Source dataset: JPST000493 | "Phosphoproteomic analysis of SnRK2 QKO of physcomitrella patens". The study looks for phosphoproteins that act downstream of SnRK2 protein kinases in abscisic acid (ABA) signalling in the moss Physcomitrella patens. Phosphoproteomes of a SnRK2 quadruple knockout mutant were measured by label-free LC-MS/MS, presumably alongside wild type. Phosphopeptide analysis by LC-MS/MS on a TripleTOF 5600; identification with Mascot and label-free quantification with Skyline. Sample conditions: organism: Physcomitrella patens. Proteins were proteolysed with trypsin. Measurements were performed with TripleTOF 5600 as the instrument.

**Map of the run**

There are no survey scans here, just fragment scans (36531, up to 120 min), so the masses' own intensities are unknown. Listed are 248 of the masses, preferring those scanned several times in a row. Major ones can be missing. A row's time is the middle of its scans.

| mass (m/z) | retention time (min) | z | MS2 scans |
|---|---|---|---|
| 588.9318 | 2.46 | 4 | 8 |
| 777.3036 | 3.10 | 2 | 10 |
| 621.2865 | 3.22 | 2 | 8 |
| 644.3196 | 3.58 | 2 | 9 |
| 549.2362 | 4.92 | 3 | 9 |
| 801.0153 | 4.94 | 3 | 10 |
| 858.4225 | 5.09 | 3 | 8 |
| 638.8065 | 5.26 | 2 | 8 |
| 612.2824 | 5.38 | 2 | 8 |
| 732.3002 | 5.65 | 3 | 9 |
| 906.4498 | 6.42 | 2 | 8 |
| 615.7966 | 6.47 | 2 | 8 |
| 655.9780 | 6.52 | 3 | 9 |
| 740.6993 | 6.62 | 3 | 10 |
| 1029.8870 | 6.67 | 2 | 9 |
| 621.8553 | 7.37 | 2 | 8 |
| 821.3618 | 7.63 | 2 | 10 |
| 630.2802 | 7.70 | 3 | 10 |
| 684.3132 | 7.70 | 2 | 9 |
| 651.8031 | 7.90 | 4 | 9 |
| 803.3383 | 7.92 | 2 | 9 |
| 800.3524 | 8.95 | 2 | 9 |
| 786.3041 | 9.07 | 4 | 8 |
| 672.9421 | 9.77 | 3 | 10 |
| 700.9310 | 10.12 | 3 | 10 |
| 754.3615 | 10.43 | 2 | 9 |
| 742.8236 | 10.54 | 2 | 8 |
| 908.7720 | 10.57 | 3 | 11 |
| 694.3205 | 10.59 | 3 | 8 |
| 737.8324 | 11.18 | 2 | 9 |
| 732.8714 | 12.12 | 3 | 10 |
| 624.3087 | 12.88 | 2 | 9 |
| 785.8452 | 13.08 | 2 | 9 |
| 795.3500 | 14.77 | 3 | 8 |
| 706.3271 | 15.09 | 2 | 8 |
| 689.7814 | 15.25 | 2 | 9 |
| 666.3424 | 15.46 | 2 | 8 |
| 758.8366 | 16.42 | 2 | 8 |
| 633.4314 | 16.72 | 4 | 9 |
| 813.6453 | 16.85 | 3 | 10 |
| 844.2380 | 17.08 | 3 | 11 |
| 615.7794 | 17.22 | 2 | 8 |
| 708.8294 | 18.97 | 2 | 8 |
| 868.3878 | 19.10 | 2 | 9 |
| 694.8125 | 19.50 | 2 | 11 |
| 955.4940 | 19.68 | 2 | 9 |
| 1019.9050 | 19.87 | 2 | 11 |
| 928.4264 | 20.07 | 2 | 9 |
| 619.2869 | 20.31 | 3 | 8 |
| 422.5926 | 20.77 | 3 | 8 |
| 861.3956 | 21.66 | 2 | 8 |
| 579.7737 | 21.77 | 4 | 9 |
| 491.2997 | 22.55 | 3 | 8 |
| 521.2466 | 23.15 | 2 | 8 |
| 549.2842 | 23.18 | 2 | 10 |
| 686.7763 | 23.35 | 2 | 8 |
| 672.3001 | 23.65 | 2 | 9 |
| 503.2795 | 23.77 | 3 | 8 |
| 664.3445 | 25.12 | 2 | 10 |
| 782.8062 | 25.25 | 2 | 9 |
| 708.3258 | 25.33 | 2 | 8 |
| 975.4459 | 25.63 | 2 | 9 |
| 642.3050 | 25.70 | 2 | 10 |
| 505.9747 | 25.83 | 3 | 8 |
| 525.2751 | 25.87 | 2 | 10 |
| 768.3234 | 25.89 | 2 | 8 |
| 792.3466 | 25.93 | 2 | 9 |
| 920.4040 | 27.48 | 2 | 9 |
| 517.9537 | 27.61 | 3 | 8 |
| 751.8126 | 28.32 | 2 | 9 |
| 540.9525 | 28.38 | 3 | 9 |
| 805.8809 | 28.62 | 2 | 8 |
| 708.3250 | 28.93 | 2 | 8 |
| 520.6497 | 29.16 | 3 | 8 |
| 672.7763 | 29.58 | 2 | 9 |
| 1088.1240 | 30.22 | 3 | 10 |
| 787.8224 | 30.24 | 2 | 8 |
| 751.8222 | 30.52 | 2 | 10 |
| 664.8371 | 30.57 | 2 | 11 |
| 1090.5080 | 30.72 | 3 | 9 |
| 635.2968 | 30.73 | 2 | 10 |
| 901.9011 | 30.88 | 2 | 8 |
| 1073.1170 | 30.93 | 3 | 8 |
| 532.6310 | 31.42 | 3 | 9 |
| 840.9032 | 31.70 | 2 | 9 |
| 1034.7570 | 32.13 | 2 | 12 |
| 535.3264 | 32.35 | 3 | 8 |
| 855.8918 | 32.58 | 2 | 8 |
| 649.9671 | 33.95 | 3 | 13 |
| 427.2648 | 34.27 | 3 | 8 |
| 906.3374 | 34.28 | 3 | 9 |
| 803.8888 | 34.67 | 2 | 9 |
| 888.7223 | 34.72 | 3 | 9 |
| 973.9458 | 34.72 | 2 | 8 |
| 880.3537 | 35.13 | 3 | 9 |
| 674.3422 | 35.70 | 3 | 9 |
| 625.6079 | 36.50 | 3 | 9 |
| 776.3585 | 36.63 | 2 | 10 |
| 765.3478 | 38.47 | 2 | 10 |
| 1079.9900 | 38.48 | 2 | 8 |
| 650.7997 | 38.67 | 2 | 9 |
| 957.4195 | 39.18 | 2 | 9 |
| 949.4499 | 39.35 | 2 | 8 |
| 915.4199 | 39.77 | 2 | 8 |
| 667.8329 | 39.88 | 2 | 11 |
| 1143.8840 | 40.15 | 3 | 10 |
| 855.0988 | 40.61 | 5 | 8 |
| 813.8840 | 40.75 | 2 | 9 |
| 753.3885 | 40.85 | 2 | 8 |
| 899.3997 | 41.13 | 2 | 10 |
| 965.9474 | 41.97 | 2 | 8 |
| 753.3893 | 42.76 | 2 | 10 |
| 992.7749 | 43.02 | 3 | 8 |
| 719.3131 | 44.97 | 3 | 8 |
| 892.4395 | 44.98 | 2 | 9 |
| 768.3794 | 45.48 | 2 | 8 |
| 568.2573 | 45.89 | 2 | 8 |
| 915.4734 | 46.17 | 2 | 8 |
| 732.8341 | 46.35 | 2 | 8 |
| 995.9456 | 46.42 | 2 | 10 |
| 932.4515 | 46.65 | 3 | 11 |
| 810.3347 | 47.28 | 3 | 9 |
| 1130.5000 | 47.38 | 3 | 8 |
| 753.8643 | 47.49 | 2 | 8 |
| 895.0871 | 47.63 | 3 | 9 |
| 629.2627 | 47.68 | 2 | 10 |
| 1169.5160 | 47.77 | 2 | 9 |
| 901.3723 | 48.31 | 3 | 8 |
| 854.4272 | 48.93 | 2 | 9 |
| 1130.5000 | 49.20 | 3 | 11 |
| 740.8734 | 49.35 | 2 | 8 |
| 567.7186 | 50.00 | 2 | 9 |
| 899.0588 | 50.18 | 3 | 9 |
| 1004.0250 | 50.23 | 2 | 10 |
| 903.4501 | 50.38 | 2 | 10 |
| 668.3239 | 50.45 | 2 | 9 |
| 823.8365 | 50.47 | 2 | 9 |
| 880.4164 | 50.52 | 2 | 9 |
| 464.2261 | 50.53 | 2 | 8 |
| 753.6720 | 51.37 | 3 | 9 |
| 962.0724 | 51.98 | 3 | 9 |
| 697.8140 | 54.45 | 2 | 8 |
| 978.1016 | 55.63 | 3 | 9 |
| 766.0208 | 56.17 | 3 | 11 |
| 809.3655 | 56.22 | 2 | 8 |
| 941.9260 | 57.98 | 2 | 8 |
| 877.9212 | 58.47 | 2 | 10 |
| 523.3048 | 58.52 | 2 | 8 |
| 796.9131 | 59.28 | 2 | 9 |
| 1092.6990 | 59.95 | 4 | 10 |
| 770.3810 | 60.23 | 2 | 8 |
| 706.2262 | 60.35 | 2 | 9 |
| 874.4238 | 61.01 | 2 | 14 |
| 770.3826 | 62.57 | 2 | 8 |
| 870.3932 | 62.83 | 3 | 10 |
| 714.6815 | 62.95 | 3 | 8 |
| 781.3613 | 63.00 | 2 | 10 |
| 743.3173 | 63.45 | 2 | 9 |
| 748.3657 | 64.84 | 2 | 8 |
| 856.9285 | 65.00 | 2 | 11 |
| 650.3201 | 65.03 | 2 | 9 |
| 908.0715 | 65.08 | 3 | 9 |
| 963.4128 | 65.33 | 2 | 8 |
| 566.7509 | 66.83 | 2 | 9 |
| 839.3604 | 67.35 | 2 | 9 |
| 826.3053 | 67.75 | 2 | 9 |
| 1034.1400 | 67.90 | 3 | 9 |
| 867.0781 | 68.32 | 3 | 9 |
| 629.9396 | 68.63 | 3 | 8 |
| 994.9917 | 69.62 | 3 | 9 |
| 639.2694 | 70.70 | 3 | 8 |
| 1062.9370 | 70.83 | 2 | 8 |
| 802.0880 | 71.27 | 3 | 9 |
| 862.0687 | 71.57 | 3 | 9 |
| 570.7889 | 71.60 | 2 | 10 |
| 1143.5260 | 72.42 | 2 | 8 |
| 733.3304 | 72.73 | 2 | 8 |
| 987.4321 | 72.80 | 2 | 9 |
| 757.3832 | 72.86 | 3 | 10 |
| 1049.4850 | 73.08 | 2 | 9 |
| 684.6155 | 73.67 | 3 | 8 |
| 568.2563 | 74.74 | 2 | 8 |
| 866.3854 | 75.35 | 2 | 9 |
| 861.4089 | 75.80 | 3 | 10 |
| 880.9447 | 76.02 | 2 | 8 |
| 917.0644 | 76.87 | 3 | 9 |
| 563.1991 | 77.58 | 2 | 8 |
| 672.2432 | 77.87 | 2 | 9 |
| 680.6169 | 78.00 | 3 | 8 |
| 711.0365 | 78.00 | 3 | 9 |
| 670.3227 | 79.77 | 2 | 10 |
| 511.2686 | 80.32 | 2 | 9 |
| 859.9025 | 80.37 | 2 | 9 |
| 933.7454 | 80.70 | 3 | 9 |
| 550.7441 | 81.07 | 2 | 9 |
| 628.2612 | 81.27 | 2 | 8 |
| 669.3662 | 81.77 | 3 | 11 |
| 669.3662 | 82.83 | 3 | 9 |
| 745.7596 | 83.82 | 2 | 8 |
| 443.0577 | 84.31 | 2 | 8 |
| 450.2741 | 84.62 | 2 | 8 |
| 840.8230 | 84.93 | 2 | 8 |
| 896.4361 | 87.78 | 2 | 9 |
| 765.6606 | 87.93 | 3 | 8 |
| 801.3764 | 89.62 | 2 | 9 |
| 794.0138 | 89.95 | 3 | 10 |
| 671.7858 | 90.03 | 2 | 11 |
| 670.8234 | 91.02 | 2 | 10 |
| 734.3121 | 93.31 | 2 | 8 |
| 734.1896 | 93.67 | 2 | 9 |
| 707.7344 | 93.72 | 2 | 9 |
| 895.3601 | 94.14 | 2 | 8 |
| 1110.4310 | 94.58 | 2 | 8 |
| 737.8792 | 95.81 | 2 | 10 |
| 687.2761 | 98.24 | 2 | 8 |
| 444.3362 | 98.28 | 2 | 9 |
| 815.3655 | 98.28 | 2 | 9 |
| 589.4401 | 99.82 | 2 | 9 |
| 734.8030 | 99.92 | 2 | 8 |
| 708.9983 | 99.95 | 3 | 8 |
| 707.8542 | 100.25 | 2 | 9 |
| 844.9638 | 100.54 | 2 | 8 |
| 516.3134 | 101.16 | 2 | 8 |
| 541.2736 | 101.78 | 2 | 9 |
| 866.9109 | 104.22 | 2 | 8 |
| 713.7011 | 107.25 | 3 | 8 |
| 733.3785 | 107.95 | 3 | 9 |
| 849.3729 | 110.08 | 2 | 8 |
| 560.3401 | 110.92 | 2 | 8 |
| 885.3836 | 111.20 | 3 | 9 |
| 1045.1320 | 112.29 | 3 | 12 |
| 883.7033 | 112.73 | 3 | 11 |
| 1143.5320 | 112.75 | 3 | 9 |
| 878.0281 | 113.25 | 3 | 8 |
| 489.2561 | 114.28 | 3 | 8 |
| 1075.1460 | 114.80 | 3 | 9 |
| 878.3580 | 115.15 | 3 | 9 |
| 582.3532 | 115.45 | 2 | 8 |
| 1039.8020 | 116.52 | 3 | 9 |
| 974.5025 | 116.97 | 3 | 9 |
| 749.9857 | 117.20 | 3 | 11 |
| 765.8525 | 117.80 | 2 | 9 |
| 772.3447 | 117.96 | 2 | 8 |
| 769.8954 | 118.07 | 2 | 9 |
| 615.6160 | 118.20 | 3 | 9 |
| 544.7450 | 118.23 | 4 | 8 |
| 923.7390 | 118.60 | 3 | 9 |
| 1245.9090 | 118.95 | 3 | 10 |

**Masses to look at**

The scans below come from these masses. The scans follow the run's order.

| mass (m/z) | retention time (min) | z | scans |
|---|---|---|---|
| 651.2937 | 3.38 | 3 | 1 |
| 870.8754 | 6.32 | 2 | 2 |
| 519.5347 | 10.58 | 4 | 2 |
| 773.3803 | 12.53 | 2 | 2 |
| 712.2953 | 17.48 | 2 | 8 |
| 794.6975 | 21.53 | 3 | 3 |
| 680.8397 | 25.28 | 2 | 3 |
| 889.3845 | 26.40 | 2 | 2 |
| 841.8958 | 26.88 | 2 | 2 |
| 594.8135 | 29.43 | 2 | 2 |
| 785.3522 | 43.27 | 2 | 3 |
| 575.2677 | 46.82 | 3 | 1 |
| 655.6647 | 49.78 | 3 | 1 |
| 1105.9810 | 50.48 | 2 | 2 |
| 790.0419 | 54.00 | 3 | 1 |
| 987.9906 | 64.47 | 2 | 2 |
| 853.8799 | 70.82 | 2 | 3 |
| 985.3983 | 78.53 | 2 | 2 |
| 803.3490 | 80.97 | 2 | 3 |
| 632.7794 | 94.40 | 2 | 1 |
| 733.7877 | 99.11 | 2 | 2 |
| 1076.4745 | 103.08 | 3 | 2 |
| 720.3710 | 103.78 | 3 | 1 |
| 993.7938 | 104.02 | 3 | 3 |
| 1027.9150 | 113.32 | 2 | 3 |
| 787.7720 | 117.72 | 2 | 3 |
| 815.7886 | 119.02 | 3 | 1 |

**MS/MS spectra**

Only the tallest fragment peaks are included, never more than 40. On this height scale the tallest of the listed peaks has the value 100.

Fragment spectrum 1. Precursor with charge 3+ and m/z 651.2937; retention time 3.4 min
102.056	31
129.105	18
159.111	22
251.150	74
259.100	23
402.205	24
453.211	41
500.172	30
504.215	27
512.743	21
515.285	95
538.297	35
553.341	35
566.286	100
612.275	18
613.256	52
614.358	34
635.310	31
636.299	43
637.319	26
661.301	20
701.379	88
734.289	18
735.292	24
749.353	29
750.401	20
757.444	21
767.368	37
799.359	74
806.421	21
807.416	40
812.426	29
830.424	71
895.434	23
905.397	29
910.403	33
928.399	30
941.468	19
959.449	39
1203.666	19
Plausible peptides: {"LHSDISNQEESVLS[Phospho]GEK": "99%"}
Fragment matches:
* 566.286 = b5
* 515.285 = y5-H3PO4
* 701.379 = y7-H3PO4
* 799.359 = y7
* 251.150 = b2
* 830.424 = y8-H3PO4
* 613.256 = y5
* 453.211 = b4
* 959.449 = y9-H3PO4
* 767.368 = b7
* 538.297 = a5
* 614.358 = y6-H3PO4
* 910.403 = y8-H2O
* 102.056 = imm E
* 635.310 = b6-H2O
* 928.399 = y8
* 500.172 = y4
* 749.353 = b7-H2O
* 504.215 = b9-NH3++
* 402.205 = y4-H3PO4
* 895.434 = b8
* 512.743 = b9++
* 661.301 = b12-H2O++

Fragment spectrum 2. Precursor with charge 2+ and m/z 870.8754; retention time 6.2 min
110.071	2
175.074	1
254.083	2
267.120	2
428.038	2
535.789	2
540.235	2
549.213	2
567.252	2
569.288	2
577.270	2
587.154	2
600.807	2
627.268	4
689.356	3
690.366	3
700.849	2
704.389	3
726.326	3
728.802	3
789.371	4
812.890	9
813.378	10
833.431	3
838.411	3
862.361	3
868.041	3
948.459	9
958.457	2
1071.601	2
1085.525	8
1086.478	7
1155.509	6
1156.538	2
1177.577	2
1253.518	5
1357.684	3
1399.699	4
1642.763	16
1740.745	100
Plausible peptides: {"S[Phospho]SSSNLHDETESLVR": "50%", "SSS[Phospho]SNLHDETESLVR": "25%", "SSSS[Phospho]NLHDETESLVR": "5%", "SS[Phospho]SSNLHDETESLVR": "5%"}
Localization is not certain.
Fragment matches, assuming the first:
* 1740.745 = precursor
* 948.459 = y8
* 1085.525 = y9
* 1399.699 = y12
* 704.389 = y6
* 833.431 = y7
* 862.361 = precursor-NH3++
* 110.071 = imm H

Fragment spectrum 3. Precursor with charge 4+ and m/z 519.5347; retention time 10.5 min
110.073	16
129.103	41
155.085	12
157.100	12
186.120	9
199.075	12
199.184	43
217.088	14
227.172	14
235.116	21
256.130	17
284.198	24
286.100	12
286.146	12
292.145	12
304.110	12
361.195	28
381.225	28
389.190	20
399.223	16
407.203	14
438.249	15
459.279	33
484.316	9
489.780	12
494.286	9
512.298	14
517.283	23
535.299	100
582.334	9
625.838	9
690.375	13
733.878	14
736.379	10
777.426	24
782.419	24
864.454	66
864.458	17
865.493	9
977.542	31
Plausible peptides: {"IIGVEPSESSVLSGGKPGPHK": "99%"}
Fragment matches:
* 535.299 = y5
* 199.184 = a2
* 129.103 = y1-H2O
* 977.542 = y10
* 381.225 = y3
* 777.426 = y8
* 782.419 = y16++
* 284.198 = b3
* 235.116 = int. PH
* 389.190 = int. PGPH
* 864.458 = y9
* 110.073 = imm H
* 399.223 = int. IGVE
* 438.249 = y4
* 227.172 = b2
* 512.298 = b5
* 733.878 = y15++
* 690.375 = y14++
* 286.100 = int. SES-H2O
* 304.110 = int. SES
* 582.334 = y12++
* 625.838 = y13++

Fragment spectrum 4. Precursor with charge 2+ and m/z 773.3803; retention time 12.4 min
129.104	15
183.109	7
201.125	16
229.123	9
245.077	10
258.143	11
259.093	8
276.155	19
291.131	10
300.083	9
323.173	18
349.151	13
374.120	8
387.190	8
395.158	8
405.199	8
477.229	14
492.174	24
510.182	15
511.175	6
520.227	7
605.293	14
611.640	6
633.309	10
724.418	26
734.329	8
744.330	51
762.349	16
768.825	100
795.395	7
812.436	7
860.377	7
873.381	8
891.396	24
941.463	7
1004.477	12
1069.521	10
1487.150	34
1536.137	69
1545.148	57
Plausible peptides: {"ANLTNANLEGASVTGN": "70%"}
Fragment matches:
* 605.293 = y7
* 477.229 = y5
* 1069.521 = b11
* 291.131 = y3
* 734.329 = y8
* 941.463 = b9
* 795.395 = b8-NH3
* 812.436 = b8

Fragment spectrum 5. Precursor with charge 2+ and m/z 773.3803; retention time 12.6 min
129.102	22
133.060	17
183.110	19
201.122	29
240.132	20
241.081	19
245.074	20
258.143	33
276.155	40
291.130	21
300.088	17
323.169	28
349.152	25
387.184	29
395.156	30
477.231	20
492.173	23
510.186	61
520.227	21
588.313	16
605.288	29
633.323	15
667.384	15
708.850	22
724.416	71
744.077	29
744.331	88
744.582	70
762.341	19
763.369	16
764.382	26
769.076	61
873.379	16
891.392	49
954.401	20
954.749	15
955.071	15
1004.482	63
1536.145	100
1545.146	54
Plausible peptides: {"ANLTNANLEGASVTGN": "55%"}
Fragment matches:
* 605.288 = y7
* 764.382 = precursor-H2O++
* 291.130 = y3
* 477.231 = y5
* 133.060 = y1

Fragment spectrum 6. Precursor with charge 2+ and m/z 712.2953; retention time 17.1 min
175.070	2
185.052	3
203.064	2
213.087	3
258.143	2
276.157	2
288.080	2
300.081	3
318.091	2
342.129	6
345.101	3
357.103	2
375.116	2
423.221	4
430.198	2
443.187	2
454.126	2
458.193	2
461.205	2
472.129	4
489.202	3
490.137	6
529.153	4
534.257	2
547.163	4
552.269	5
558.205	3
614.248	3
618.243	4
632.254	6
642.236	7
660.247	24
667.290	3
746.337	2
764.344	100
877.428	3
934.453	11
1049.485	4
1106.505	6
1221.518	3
Plausible peptides: {"DSDGDGIPDEFEK": "99%"}
Fragment matches:
* 764.344 = y6
* 660.247 = b7
* 934.453 = y8
* 642.236 = b7-H2O
* 342.129 = int. PDE
* 1106.505 = y10
* 490.137 = b5
* 632.254 = a7
* 552.269 = y4
* 547.163 = b6
* 423.221 = y3
* 1049.485 = y9
* 529.153 = b6-H2O
* 618.243 = int. PDEFE
* 472.129 = b5-H2O
* 1221.518 = y11
* 877.428 = y7
* 213.087 = int. PD
* 300.081 = b3-H2O
* 667.290 = y5
* 345.101 = int. DGDG
* 185.052 = b2-H2O
* 288.080 = int. DGD
* 375.116 = b4
* 357.103 = b4-H2O
* 203.064 = b2
* 276.157 = y2
* 318.091 = b3
* 746.337 = y6-H2O
* 175.070 = a2
* 258.143 = y2-H2O
* 534.257 = y4-H2O

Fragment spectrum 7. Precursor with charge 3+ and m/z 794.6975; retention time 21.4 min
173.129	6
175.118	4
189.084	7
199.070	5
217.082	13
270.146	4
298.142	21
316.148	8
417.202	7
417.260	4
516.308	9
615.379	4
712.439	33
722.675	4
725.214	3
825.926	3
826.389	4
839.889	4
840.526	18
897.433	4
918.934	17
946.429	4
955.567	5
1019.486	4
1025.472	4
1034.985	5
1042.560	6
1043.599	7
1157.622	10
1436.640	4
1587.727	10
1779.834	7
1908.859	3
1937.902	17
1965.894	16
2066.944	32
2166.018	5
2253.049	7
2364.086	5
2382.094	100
Plausible peptides: {"DTVTGETLC[Glutathione]DSDKPVVLER": "85%"}
Fragment matches:
* 2382.094 = precursor
* 712.439 = y6
* 2066.944 = y16
* 298.142 = b3-H2O
* 840.526 = y7
* 1965.894 = y15
* 217.082 = b2
* 1157.622 = y10
* 516.308 = y4
* 316.148 = b3
* 1779.834 = y13
* 189.084 = a2
* 417.202 = b4
* 2166.018 = y17
* 199.070 = b2-H2O
* 955.567 = y8
* 175.118 = y1
* 839.889 = y12++
* 1025.472 = y16-NH3++
* 946.429 = y14-NH3++
* 615.379 = y5
* 722.675 = y17+++
* 1908.859 = y14

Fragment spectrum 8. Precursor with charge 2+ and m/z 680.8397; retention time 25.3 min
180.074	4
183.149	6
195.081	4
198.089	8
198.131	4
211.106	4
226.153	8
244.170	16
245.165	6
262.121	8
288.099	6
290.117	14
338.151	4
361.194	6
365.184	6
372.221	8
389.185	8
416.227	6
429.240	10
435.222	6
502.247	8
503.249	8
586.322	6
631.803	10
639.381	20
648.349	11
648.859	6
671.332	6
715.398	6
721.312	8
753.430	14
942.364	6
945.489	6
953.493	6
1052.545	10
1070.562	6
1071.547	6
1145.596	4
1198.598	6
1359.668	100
Plausible peptides: no peptide assigned

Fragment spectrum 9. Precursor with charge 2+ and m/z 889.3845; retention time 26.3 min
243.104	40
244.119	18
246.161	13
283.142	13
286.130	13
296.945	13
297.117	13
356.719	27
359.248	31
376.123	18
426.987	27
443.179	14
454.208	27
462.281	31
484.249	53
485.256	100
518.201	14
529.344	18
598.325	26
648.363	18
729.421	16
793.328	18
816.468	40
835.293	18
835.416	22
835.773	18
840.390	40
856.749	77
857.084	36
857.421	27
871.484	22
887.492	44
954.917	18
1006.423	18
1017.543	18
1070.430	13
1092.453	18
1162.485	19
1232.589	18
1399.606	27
Plausible peptides: {"GASYS[Phospho]DTEASEAAVIAR": "70%", "GASYSDT[Phospho]EASEAAVIAR": "15%"}
Localization is not certain.
Fragment matches, assuming the first:
* 887.492 = y9
* 816.468 = y8
* 840.390 = precursor-H3PO4++
* 1399.606 = y13
* 529.344 = y5
* 1232.589 = y12
* 729.421 = y7
* 246.161 = y2

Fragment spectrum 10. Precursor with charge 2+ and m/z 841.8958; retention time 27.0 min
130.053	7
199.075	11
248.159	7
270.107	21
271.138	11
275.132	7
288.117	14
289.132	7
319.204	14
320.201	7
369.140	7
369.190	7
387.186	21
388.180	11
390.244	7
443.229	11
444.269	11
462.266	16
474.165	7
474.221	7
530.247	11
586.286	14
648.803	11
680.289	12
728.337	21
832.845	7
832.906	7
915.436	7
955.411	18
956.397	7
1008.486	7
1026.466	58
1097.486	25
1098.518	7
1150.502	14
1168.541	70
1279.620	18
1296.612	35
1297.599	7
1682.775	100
Plausible peptides: {"DTAVQAAADTYDAAATK": "90%"}
Fragment matches:
* 1682.775 = precursor
* 1168.541 = y12
* 1026.466 = y10
* 270.107 = b3-H2O
* 387.186 = b4
* 288.117 = b3
* 271.138 = int. QAA
* 648.803 = y13++
* 248.159 = y2

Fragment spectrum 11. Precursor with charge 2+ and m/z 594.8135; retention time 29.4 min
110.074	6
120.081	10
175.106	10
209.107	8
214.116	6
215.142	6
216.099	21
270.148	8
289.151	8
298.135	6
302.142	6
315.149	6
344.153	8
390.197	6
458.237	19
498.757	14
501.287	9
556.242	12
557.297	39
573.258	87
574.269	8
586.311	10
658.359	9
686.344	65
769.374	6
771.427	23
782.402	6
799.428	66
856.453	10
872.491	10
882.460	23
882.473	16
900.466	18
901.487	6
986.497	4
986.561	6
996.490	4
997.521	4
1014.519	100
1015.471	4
Plausible peptides: {"RSVDDLITNVG": "99%"}
Fragment matches:
* 1014.519 = b9
* 573.258 = b5
* 799.428 = b7
* 686.344 = b6
* 557.297 = b10++
* 216.099 = int. TN
* 458.237 = b4
* 900.466 = b8
* 882.473 = b8-H2O
* 498.757 = b9-H2O++
* 556.242 = b5-NH3
* 175.106 = y2
* 586.311 = precursor-NH3++
* 289.151 = y3
* 214.116 = int. NV
* 390.197 = y4
* 782.402 = b7-NH3

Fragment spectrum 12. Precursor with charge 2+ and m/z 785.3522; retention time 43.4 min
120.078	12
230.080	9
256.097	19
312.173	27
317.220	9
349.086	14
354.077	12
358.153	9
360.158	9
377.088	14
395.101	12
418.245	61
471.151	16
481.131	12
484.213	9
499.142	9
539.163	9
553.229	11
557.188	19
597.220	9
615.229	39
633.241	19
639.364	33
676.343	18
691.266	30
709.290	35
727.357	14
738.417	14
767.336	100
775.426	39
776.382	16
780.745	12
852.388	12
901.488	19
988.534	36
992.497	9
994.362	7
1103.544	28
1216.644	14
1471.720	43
Plausible peptides: {"S[Phospho]GELDSYVVLDHR": "99%"}
Fragment matches:
* 988.534 = y8
* 639.364 = y5
* 1103.544 = y9
* 312.173 = y2
* 256.097 = b3-H3PO4
* 901.488 = y7
* 738.417 = y6
* 1216.644 = y10
* 484.213 = b5-H3PO4

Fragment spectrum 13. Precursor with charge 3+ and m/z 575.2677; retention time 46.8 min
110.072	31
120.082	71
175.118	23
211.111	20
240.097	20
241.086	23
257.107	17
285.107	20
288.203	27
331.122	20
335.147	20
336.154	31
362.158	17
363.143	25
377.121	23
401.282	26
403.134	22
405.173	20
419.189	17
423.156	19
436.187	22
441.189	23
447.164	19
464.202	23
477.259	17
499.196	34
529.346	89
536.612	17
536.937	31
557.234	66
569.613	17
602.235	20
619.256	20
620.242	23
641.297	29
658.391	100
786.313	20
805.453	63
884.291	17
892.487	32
Plausible peptides: {"QNHTSS[Phospho]PSFEQLIR": "75%", "QNHTS[Phospho]SPSFEQLIR": "15%", "QNHT[Phospho]SSPSFEQLIR": "5%"}
Localization is not certain.
Fragment matches, assuming the first:
* 658.391 = y5
* 529.346 = y4
* 120.082 = imm F
* 805.453 = y6
* 892.487 = y7
* 110.072 = imm H
* 288.203 = y2
* 401.282 = y3
* 363.143 = b3-NH3
* 175.118 = y1
* 405.173 = int. FEQ
* 362.158 = b3-H2O

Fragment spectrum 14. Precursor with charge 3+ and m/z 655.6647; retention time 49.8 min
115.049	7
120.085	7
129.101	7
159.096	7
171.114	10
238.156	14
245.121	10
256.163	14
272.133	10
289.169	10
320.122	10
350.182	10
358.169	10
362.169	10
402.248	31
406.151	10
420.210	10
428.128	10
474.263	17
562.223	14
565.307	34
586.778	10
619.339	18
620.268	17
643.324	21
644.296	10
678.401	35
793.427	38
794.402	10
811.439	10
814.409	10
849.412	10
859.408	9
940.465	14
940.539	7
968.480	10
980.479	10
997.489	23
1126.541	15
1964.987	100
Plausible peptides: {"DENRKPVEGFDIYLGGR": "90%"}
Fragment matches:
* 1964.987 = precursor
* 793.427 = y7
* 678.401 = y6
* 565.307 = y5
* 402.248 = y4
* 643.324 = b5
* 1126.541 = y10
* 272.133 = y3-NH3
* 320.122 = int. GFD
* 362.169 = b6-NH3++
* 586.778 = b10++
* 644.296 = b11++
* 968.480 = b8
* 980.479 = y9-NH3

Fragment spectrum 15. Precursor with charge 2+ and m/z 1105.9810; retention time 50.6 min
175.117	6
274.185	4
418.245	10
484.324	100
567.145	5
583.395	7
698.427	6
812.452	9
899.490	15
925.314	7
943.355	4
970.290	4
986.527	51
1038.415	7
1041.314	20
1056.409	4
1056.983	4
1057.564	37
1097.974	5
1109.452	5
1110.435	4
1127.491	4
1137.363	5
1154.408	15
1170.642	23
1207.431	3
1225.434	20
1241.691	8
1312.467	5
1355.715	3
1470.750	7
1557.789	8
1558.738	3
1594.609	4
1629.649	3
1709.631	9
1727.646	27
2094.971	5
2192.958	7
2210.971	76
Plausible peptides: {"[Gln->pyro-Glu]-QSSNS[Phospho]SSDNALASSNDVPIVR": "45%", "[Gln->pyro-Glu]-QSS[Phospho]NSSSDNALASSNDVPIVR": "30%", "[Gln->pyro-Glu]-QS[Phospho]SNSSSDNALASSNDVPIVR": "25%"}
Localization is not certain.
Fragment matches, assuming the first:
* 484.324 = y4
* 986.527 = y9
* 1057.564 = y10
* 1727.646 = b17
* 1170.642 = y11
* 1225.434 = b12
* 1041.314 = b10
* 1154.408 = b11
* 899.490 = y8
* 812.452 = y7
* 1709.631 = b17-H2O
* 1557.789 = y15
* 1241.691 = y12
* 583.395 = y5
* 1470.750 = y14
* 175.117 = y1
* 698.427 = y6
* 567.145 = b5
* 1137.363 = b11-NH3
* 1312.467 = b13
* 1056.983 = precursor-H3PO4++
* 274.185 = y2
* 970.290 = b9
* 1056.409 = b11-H3PO4
* 943.355 = b10-H3PO4
* 1629.649 = b17-H3PO4
* 1355.715 = y13
* 1207.431 = b12-H2O

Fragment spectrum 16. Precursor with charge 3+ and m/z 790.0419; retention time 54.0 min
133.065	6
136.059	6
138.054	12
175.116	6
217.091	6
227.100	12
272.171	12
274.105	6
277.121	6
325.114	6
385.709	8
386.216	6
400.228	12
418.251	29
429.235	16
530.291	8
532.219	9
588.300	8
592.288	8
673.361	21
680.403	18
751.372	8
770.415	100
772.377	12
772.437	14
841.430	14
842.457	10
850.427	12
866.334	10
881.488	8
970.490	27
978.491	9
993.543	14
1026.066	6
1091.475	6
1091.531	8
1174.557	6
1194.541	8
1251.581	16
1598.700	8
Plausible peptides: {"VERLS[Phospho]IAESEGFEAPGSVASPR": "75%", "VERLSIAES[Phospho]EGFEAPGSVASPR": "10%"}
Localization is not certain.
Fragment matches, assuming the first:
* 770.415 = y8
* 970.490 = y10
* 673.361 = y7
* 680.403 = b6-H3PO4
* 272.171 = y2
* 1194.541 = b10
* 385.709 = y8++
* 1598.700 = b14
* 175.116 = y1

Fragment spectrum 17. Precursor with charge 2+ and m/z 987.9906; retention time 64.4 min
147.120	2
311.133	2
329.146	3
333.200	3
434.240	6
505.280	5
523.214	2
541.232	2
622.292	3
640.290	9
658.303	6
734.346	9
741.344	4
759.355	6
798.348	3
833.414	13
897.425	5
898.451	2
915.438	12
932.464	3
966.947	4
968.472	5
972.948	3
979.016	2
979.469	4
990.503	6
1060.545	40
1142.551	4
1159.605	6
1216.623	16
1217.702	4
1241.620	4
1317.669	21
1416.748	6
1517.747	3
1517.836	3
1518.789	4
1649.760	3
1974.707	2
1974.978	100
Plausible peptides: {"EAQETVTGVAGVVNDATWK": "99%"}
Fragment matches:
* 1974.978 = precursor
* 1060.545 = y10
* 1317.669 = y13
* 1216.623 = y12
* 833.414 = y7
* 915.438 = b9
* 734.346 = y6
* 640.290 = b6-H2O
* 1159.605 = y11
* 434.240 = y3
* 1416.748 = y14
* 759.355 = b7
* 658.303 = b6
* 897.425 = b9-H2O
* 968.472 = b10-H2O
* 505.280 = y4
* 1142.551 = b12
* 1241.620 = b13
* 741.344 = b7-H2O
* 979.469 = precursor-NH3++
* 329.146 = b3
* 798.348 = b8-H2O
* 311.133 = b3-H2O
* 541.232 = b5-H2O

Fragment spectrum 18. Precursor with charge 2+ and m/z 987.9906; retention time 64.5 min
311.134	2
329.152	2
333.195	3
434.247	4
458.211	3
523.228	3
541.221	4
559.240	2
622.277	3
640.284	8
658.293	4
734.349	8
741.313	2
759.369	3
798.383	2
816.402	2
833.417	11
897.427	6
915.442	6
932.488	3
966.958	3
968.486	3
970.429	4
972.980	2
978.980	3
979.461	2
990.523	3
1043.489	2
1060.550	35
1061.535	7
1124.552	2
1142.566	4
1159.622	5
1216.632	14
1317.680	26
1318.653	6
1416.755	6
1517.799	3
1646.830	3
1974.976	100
The same precursor as scan 17 and at about the same time. Shared peaks include scan 17's y3, y6, y7, y10, y11, y12, y13 and y14.
Plausible peptides: {"EAQETVTGVAGVVNDATWK": "99%"}
Fragment matches:
* 1974.976 = precursor
* 1060.550 = y10
* 1317.680 = y13
* 1216.632 = y12
* 833.417 = y7
* 734.349 = y6
* 640.284 = b6-H2O
* 915.442 = b9
* 1416.755 = y14
* 897.427 = b9-H2O
* 1159.622 = y11
* 658.293 = b6
* 434.247 = y3
* 1142.566 = b12
* 541.221 = b5-H2O
* 978.980 = precursor-H2O++
* 1517.799 = y15
* 932.488 = y8
* 968.486 = b10-H2O
* 333.195 = y2
* 1646.830 = y16
* 311.134 = b3-H2O
* 816.402 = y7-NH3
* 1043.489 = b11
* 559.240 = b5
* 979.461 = precursor-NH3++
* 1124.552 = b12-H2O

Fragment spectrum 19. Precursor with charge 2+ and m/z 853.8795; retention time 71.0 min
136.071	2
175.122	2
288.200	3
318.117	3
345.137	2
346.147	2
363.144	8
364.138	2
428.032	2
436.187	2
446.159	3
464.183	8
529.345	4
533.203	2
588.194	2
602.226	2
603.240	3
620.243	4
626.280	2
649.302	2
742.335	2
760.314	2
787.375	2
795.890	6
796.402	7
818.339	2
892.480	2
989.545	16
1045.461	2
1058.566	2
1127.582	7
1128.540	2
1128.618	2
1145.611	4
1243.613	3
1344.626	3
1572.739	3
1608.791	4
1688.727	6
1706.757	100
Plausible peptides: {"[Gln->pyro-Glu]-QNHTSS[Phospho]PSFEQLIR": "85%", "[Gln->pyro-Glu]-QNHTS[Phospho]SPSFEQLIR": "10%"}
Localization is not certain.
Fragment matches, assuming the first:
* 1706.757 = precursor
* 989.545 = y8
* 464.183 = b4
* 363.144 = b3
* 620.243 = b6-H3PO4
* 1145.611 = y10-H3PO4
* 529.345 = y4
* 288.200 = y2
* 1344.626 = y11
* 533.203 = b5-H2O
* 1058.566 = y9-H3PO4
* 175.122 = y1
* 345.137 = b3-H2O
* 892.480 = y7

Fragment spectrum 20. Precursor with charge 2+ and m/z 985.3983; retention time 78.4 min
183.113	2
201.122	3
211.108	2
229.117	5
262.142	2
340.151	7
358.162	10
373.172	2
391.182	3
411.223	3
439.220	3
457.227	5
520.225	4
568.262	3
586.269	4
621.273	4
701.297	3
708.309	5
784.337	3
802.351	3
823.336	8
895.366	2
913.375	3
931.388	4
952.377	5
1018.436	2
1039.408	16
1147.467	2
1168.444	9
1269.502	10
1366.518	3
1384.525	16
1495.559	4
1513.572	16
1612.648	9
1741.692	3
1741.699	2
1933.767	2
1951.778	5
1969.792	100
Plausible peptides: {"EVEVEDTESEDSTEEDK": "99%"}
Fragment matches:
* 1969.792 = precursor
* 1513.572 = y13
* 1039.408 = y9
* 1384.525 = y12
* 1269.502 = y11
* 358.162 = b3
* 1612.648 = y14
* 1168.444 = y10
* 823.336 = y7
* 340.151 = b3-H2O
* 708.309 = y6
* 952.377 = y8
* 457.227 = b4
* 229.117 = b2
* 1495.559 = y13-H2O
* 621.273 = y5
* 931.388 = b8
* 586.269 = b5
* 520.225 = y4
* 784.337 = b7-H2O
* 439.220 = b4-H2O
* 201.122 = a2
* 1741.692 = y15
* 391.182 = y3
* 913.375 = b8-H2O
* 1366.518 = y12-H2O
* 701.297 = b6
* 802.351 = b7
* 568.262 = b5-H2O
* 262.142 = y2
* 1018.436 = b9
* 1147.467 = b10
* 373.172 = y3-H2O
* 211.108 = b2-H2O

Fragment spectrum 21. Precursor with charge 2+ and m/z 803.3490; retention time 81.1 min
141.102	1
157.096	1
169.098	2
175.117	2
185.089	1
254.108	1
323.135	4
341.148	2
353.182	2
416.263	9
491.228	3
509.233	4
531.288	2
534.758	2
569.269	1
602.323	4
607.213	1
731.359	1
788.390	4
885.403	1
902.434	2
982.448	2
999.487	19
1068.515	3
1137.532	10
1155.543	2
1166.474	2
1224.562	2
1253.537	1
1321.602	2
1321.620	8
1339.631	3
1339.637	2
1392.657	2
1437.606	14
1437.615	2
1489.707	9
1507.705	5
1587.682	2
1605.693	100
Plausible peptides: {"PAPSSS[Phospho]PNGEADAAVR": "99%"}
Fragment matches:
* 1605.693 = precursor
* 999.487 = y10
* 1437.606 = y14
* 416.263 = y4
* 602.323 = y6
* 788.390 = y8
* 509.233 = b6-H3PO4
* 1339.631 = y14-H3PO4
* 1068.515 = y11-H3PO4
* 902.434 = y9
* 1155.543 = y12-H3PO4
* 353.182 = b4
* 169.098 = b2
* 175.117 = y1
* 531.288 = y5
* 982.448 = y10-NH3
* 534.758 = y11-H3PO4++
* 1166.474 = y11
* 731.359 = y7
* 141.102 = a2
* 607.213 = b6
* 885.403 = y9-NH3

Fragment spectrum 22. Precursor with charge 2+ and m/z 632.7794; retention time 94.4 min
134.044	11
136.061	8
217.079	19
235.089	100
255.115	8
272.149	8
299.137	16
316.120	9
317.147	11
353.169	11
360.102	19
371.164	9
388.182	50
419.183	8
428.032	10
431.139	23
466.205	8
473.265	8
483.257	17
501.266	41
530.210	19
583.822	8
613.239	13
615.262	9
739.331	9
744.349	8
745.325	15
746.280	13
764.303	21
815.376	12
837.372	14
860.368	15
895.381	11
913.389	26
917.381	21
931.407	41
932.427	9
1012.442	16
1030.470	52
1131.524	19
Plausible peptides: {"TSQAIDEDAVTD": "99%"}
Fragment matches:
* 235.089 = y2
* 1030.470 = b10
* 388.182 = b4
* 931.407 = b9
* 501.266 = b5
* 913.389 = b9-H2O
* 431.139 = int. DEDA
* 764.303 = y7
* 217.079 = y2-H2O
* 360.102 = int. DED
* 1131.524 = b11
* 483.257 = b5-H2O
* 1012.442 = b10-H2O
* 299.137 = b3-H2O
* 745.325 = b7
* 860.368 = b8
* 746.280 = y7-H2O
* 134.044 = y1
* 317.147 = b3

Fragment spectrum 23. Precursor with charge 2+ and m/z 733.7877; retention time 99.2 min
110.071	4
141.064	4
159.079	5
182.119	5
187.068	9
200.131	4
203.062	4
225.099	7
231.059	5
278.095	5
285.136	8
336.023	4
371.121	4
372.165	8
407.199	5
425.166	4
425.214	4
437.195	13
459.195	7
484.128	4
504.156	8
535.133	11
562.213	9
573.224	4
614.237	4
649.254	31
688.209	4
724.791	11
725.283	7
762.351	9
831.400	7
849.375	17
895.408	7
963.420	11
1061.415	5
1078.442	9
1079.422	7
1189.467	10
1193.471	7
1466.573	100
Plausible peptides: {"ADSDDNSISHFSGD": "99%"}
Fragment matches:
* 1466.573 = precursor
* 649.254 = y6
* 849.375 = y8
* 963.420 = y9
* 724.791 = precursor-H2O++
* 1189.467 = b11
* 187.068 = b2
* 762.351 = y7
* 1078.442 = y10
* 504.156 = b5
* 285.136 = int. HF
* 372.165 = int. SHF
* 725.283 = precursor-NH3++
* 225.099 = int. SH
* 459.195 = int. SHFS
* 1193.471 = y11
* 159.079 = a2
* 231.059 = int. DD
* 278.095 = y3
* 1061.415 = y10-NH3
* 110.071 = imm H
* 371.121 = b4-H2O
* 425.166 = y4
* 425.214 = int. SISH
* 688.209 = b7-NH3

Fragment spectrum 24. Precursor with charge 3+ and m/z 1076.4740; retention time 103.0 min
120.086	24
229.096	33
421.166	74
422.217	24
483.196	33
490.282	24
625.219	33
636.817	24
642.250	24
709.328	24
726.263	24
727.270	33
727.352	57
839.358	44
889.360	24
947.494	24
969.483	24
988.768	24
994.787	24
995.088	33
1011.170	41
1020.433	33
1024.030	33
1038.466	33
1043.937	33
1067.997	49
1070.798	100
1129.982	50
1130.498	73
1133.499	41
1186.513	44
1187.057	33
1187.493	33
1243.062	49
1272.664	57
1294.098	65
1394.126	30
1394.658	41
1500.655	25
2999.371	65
Plausible peptides: {"GGNPDSNTLISDTTTVIC[Glutathione]LDDYHSLDR": "35%"}
Fragment matches:
* 1070.798 = precursor-NH3+++
* 2999.371 = y24
* 1129.982 = y17++
* 1243.062 = y19++
* 839.358 = b9-NH3
* 1186.513 = y18++
* 229.096 = b3
* 625.219 = b7-NH3
* 1020.433 = y8
* 1038.466 = b11-H2O
* 1394.126 = y22++
* 969.483 = b10
* 642.250 = b7
* 726.263 = b8-NH3

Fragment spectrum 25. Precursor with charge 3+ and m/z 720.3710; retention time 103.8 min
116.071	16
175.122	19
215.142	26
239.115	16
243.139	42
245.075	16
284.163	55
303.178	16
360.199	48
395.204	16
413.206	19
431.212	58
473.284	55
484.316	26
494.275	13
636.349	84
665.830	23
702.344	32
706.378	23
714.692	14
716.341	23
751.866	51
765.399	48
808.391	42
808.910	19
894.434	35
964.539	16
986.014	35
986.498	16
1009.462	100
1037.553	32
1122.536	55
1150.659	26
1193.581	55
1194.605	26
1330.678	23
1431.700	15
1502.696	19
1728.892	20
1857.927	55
Plausible peptides: {"STIEILATHAIDEEYLGQR": "99%"}
Fragment matches:
* 1009.462 = y8
* 636.349 = y5
* 431.212 = b4
* 1193.581 = y10
* 284.163 = b3-H2O
* 473.284 = y4
* 1122.536 = y9
* 1857.927 = y16
* 751.866 = y13++
* 360.199 = y3
* 765.399 = y6
* 894.434 = y7
* 986.014 = y17++
* 1037.553 = b10
* 1150.659 = b11
* 665.830 = y11++
* 716.341 = y12++
* 1728.892 = y15
* 413.206 = b4-H2O
* 175.122 = y1
* 1502.696 = y13
* 303.178 = y2
* 239.115 = int. TH
* 245.075 = int. DE
* 1431.700 = y12
* 714.692 = precursor-NH3+++

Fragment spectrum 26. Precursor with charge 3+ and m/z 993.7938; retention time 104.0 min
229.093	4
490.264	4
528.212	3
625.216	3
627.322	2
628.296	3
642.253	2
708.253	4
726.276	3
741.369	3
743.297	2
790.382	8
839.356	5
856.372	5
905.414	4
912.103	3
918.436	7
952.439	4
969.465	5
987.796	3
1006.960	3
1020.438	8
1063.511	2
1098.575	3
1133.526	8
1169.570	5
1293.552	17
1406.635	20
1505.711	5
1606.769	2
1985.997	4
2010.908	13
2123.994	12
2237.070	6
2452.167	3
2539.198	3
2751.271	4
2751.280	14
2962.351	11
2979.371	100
Plausible peptides: {"GGNPDSNTLISDTTTVIC[Carbamidomethyl]LDDYHSLDR": "99%"}
Fragment matches:
* 2979.371 = precursor
* 1406.635 = y11
* 1293.552 = y10
* 2751.280 = y24
* 2010.908 = y17
* 2123.994 = y18
* 1020.438 = y8
* 790.382 = y6
* 1133.526 = y9
* 2237.070 = y19
* 1169.570 = y20++
* 969.465 = b10
* 856.372 = b9
* 839.356 = b9-NH3
* 1505.711 = y12
* 905.414 = y7
* 952.439 = b10-NH3
* 490.264 = y4
* 229.093 = b3
* 625.216 = b7-NH3
* 2452.167 = y21
* 528.212 = b6
* 987.796 = precursor-H2O+++
* 726.276 = b8-NH3
* 2539.198 = y22
* 628.296 = int. PDSNTL
* 1606.769 = y13
* 627.322 = y5
* 642.253 = b7
* 743.297 = b8

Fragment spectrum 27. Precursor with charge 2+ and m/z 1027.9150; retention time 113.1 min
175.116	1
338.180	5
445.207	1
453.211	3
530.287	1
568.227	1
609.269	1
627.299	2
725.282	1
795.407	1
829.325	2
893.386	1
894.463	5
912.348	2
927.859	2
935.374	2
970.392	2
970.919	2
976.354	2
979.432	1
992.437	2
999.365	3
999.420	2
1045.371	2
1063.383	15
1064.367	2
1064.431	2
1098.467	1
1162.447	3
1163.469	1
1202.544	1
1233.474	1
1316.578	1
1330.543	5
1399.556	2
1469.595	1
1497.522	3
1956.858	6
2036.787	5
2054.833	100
Plausible peptides: {"ISSNGVS[Phospho]PAVSM[Oxidation]NM[Oxidation]DDYR": "98%"}
Fragment matches:
* 1063.383 = y8
* 338.180 = y2
* 894.463 = b10-H3PO4
* 1330.543 = y11
* 1162.447 = y9
* 1497.522 = y12
* 453.211 = y3
* 1045.371 = y8-H2O
* 829.325 = y6
* 912.348 = y7-CH4SO
* 992.437 = b10
* 976.354 = y7
* 1399.556 = y12-H3PO4
* 627.299 = b7-H3PO4
* 927.859 = y16++
* 795.407 = b9-H3PO4
* 1233.474 = y10
* 175.116 = y1
* 568.227 = y4
* 725.282 = b7
* 893.386 = b9
* 1469.595 = b14-H2O

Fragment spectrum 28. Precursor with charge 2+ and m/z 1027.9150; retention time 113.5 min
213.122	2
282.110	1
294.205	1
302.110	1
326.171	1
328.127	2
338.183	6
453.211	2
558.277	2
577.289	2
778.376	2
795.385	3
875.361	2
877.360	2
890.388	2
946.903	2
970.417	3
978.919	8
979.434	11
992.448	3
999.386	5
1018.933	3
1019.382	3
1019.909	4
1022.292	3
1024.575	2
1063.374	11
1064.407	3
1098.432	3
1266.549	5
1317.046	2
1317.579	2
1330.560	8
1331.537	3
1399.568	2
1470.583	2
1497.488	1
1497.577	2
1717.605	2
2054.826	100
Same precursor as scan 27 and at about the same time. The peaks in common include that scan's b10, y2 and y3.
Plausible peptides: {"ISSNGVS[Phospho]PAVSM[Oxidation]NM[Oxidation]DDYR": "85%"}
Fragment matches:
* 2054.826 = precursor
* 978.919 = precursor-H3PO4++
* 338.183 = y2
* 999.386 = y8-CH4SO
* 1266.549 = y11-CH4SO
* 992.448 = b10
* 453.211 = y3
* 875.361 = b9-H2O
* 1399.568 = y12-H3PO4

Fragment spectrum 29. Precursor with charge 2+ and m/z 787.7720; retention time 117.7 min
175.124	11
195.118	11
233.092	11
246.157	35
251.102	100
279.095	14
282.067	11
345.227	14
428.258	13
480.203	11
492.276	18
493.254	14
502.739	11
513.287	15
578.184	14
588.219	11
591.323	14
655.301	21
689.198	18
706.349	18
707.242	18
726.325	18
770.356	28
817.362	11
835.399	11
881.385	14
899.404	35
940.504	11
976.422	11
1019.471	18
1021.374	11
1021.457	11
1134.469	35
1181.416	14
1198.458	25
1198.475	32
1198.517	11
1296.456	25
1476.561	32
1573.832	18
Plausible peptides: {"DYDS[Phospho]DEDYM[Oxidation]VAR": "99%"}
Fragment matches:
* 251.102 = a2
* 899.404 = y7
* 246.157 = y2
* 1198.475 = y10-H3PO4
* 770.356 = y6
* 1296.456 = y10
* 279.095 = b2
* 345.227 = y3
* 578.184 = b5-H3PO4
* 881.385 = y7-H2O
* 1181.416 = y9
* 835.399 = y7-CH4SO

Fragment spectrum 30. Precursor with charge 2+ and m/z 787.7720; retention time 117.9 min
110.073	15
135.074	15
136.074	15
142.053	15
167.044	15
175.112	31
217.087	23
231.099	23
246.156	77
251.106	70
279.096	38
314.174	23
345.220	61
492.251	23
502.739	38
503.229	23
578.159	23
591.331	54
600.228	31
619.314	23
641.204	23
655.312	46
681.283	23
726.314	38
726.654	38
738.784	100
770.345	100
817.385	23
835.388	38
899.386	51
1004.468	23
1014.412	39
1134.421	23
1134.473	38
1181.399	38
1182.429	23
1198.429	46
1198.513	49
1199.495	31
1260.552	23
Same precursor as scan 29 and at about the same time. Shared peaks include scan 29's b2, y2, y3, y6, y7 and y9.
Plausible peptides: {"DYDS[Phospho]DEDYM[Oxidation]VAR": "99%"}
Fragment matches:
* 738.784 = precursor-H3PO4++
* 770.345 = y6
* 246.156 = y2
* 251.106 = a2
* 345.220 = y3
* 899.386 = y7
* 655.312 = y5
* 1014.412 = y8
* 279.096 = b2
* 1181.399 = y9
* 835.388 = y7-CH4SO
* 492.251 = y4
* 578.159 = b5-H3PO4
* 681.283 = y11-H3PO4++
* 136.074 = imm Y

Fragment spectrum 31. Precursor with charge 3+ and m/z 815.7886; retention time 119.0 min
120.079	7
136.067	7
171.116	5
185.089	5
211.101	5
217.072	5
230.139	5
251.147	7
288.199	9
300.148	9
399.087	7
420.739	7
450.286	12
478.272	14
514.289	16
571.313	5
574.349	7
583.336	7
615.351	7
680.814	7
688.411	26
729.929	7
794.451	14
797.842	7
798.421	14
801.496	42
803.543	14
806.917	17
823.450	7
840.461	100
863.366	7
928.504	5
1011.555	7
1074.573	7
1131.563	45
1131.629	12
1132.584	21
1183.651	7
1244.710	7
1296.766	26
Plausible peptides: {"HLNLPILPTTTIGSFPQTPELR": "99%"}
Fragment matches:
* 840.461 = y7
* 1131.563 = y10
* 801.496 = b7
* 1296.766 = b12-H2O
* 688.411 = b6
* 514.289 = y4
* 478.272 = b4
* 794.451 = b15-H2O++
* 288.199 = y2
* 120.079 = imm F
* 251.147 = b2
* 420.739 = y7++
* 615.351 = y5
* 729.929 = b14++
* 1074.573 = y9

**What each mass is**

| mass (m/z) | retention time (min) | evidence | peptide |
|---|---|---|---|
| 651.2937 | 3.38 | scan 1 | LHSDISNQEESVLS[Phospho]GEK |
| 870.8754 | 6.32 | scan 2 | S[Phospho]SSSNLHDETESLVR (site uncertain) |
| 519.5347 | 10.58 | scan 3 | IIGVEPSESSVLSGGKPGPHK |
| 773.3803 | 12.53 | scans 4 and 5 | ANLTNANLEGASVTGN (uncertain) |
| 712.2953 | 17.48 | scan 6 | DSDGDGIPDEFEK |
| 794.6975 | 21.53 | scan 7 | DTVTGETLC[Glutathione]DSDKPVVLER |
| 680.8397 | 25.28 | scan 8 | unknown |
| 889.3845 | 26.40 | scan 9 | GASYS[Phospho]DTEASEAAVIAR (site uncertain) |
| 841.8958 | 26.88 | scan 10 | DTAVQAAADTYDAAATK |
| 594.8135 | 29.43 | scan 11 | RSVDDLITNVG |
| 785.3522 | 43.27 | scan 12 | S[Phospho]GELDSYVVLDHR |
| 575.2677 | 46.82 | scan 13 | QNHTSS[Phospho]PSFEQLIR (site uncertain) |
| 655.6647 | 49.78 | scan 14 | DENRKPVEGFDIYLGGR |
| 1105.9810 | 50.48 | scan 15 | [Gln->pyro-Glu]-QSSNS[Phospho]SSDNALASSNDVPIVR (site uncertain) |
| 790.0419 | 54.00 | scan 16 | VERLS[Phospho]IAESEGFEAPGSVASPR (site uncertain) |
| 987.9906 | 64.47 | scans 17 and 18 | EAQETVTGVAGVVNDATWK |
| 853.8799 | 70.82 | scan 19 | [Gln->pyro-Glu]-QNHTSS[Phospho]PSFEQLIR (site uncertain) |
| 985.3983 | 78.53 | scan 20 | EVEVEDTESEDSTEEDK |
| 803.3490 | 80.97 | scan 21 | PAPSSS[Phospho]PNGEADAAVR |
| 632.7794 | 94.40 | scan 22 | TSQAIDEDAVTD |
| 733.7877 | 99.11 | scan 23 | ADSDDNSISHFSGD |
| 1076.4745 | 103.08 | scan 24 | GGNPDSNTLISDTTTVIC[Glutathione]LDDYHSLDR (only a guess) |
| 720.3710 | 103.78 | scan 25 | STIEILATHAIDEEYLGQR |
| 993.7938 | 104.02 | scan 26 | GGNPDSNTLISDTTTVIC[Carbamidomethyl]LDDYHSLDR |
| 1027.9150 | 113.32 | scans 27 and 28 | ISSNGVS[Phospho]PAVSM[Oxidation]NM[Oxidation]DDYR |
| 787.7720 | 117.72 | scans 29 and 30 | DYDS[Phospho]DEDYM[Oxidation]VAR |
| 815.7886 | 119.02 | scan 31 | HLNLPILPTTTIGSFPQTPELR |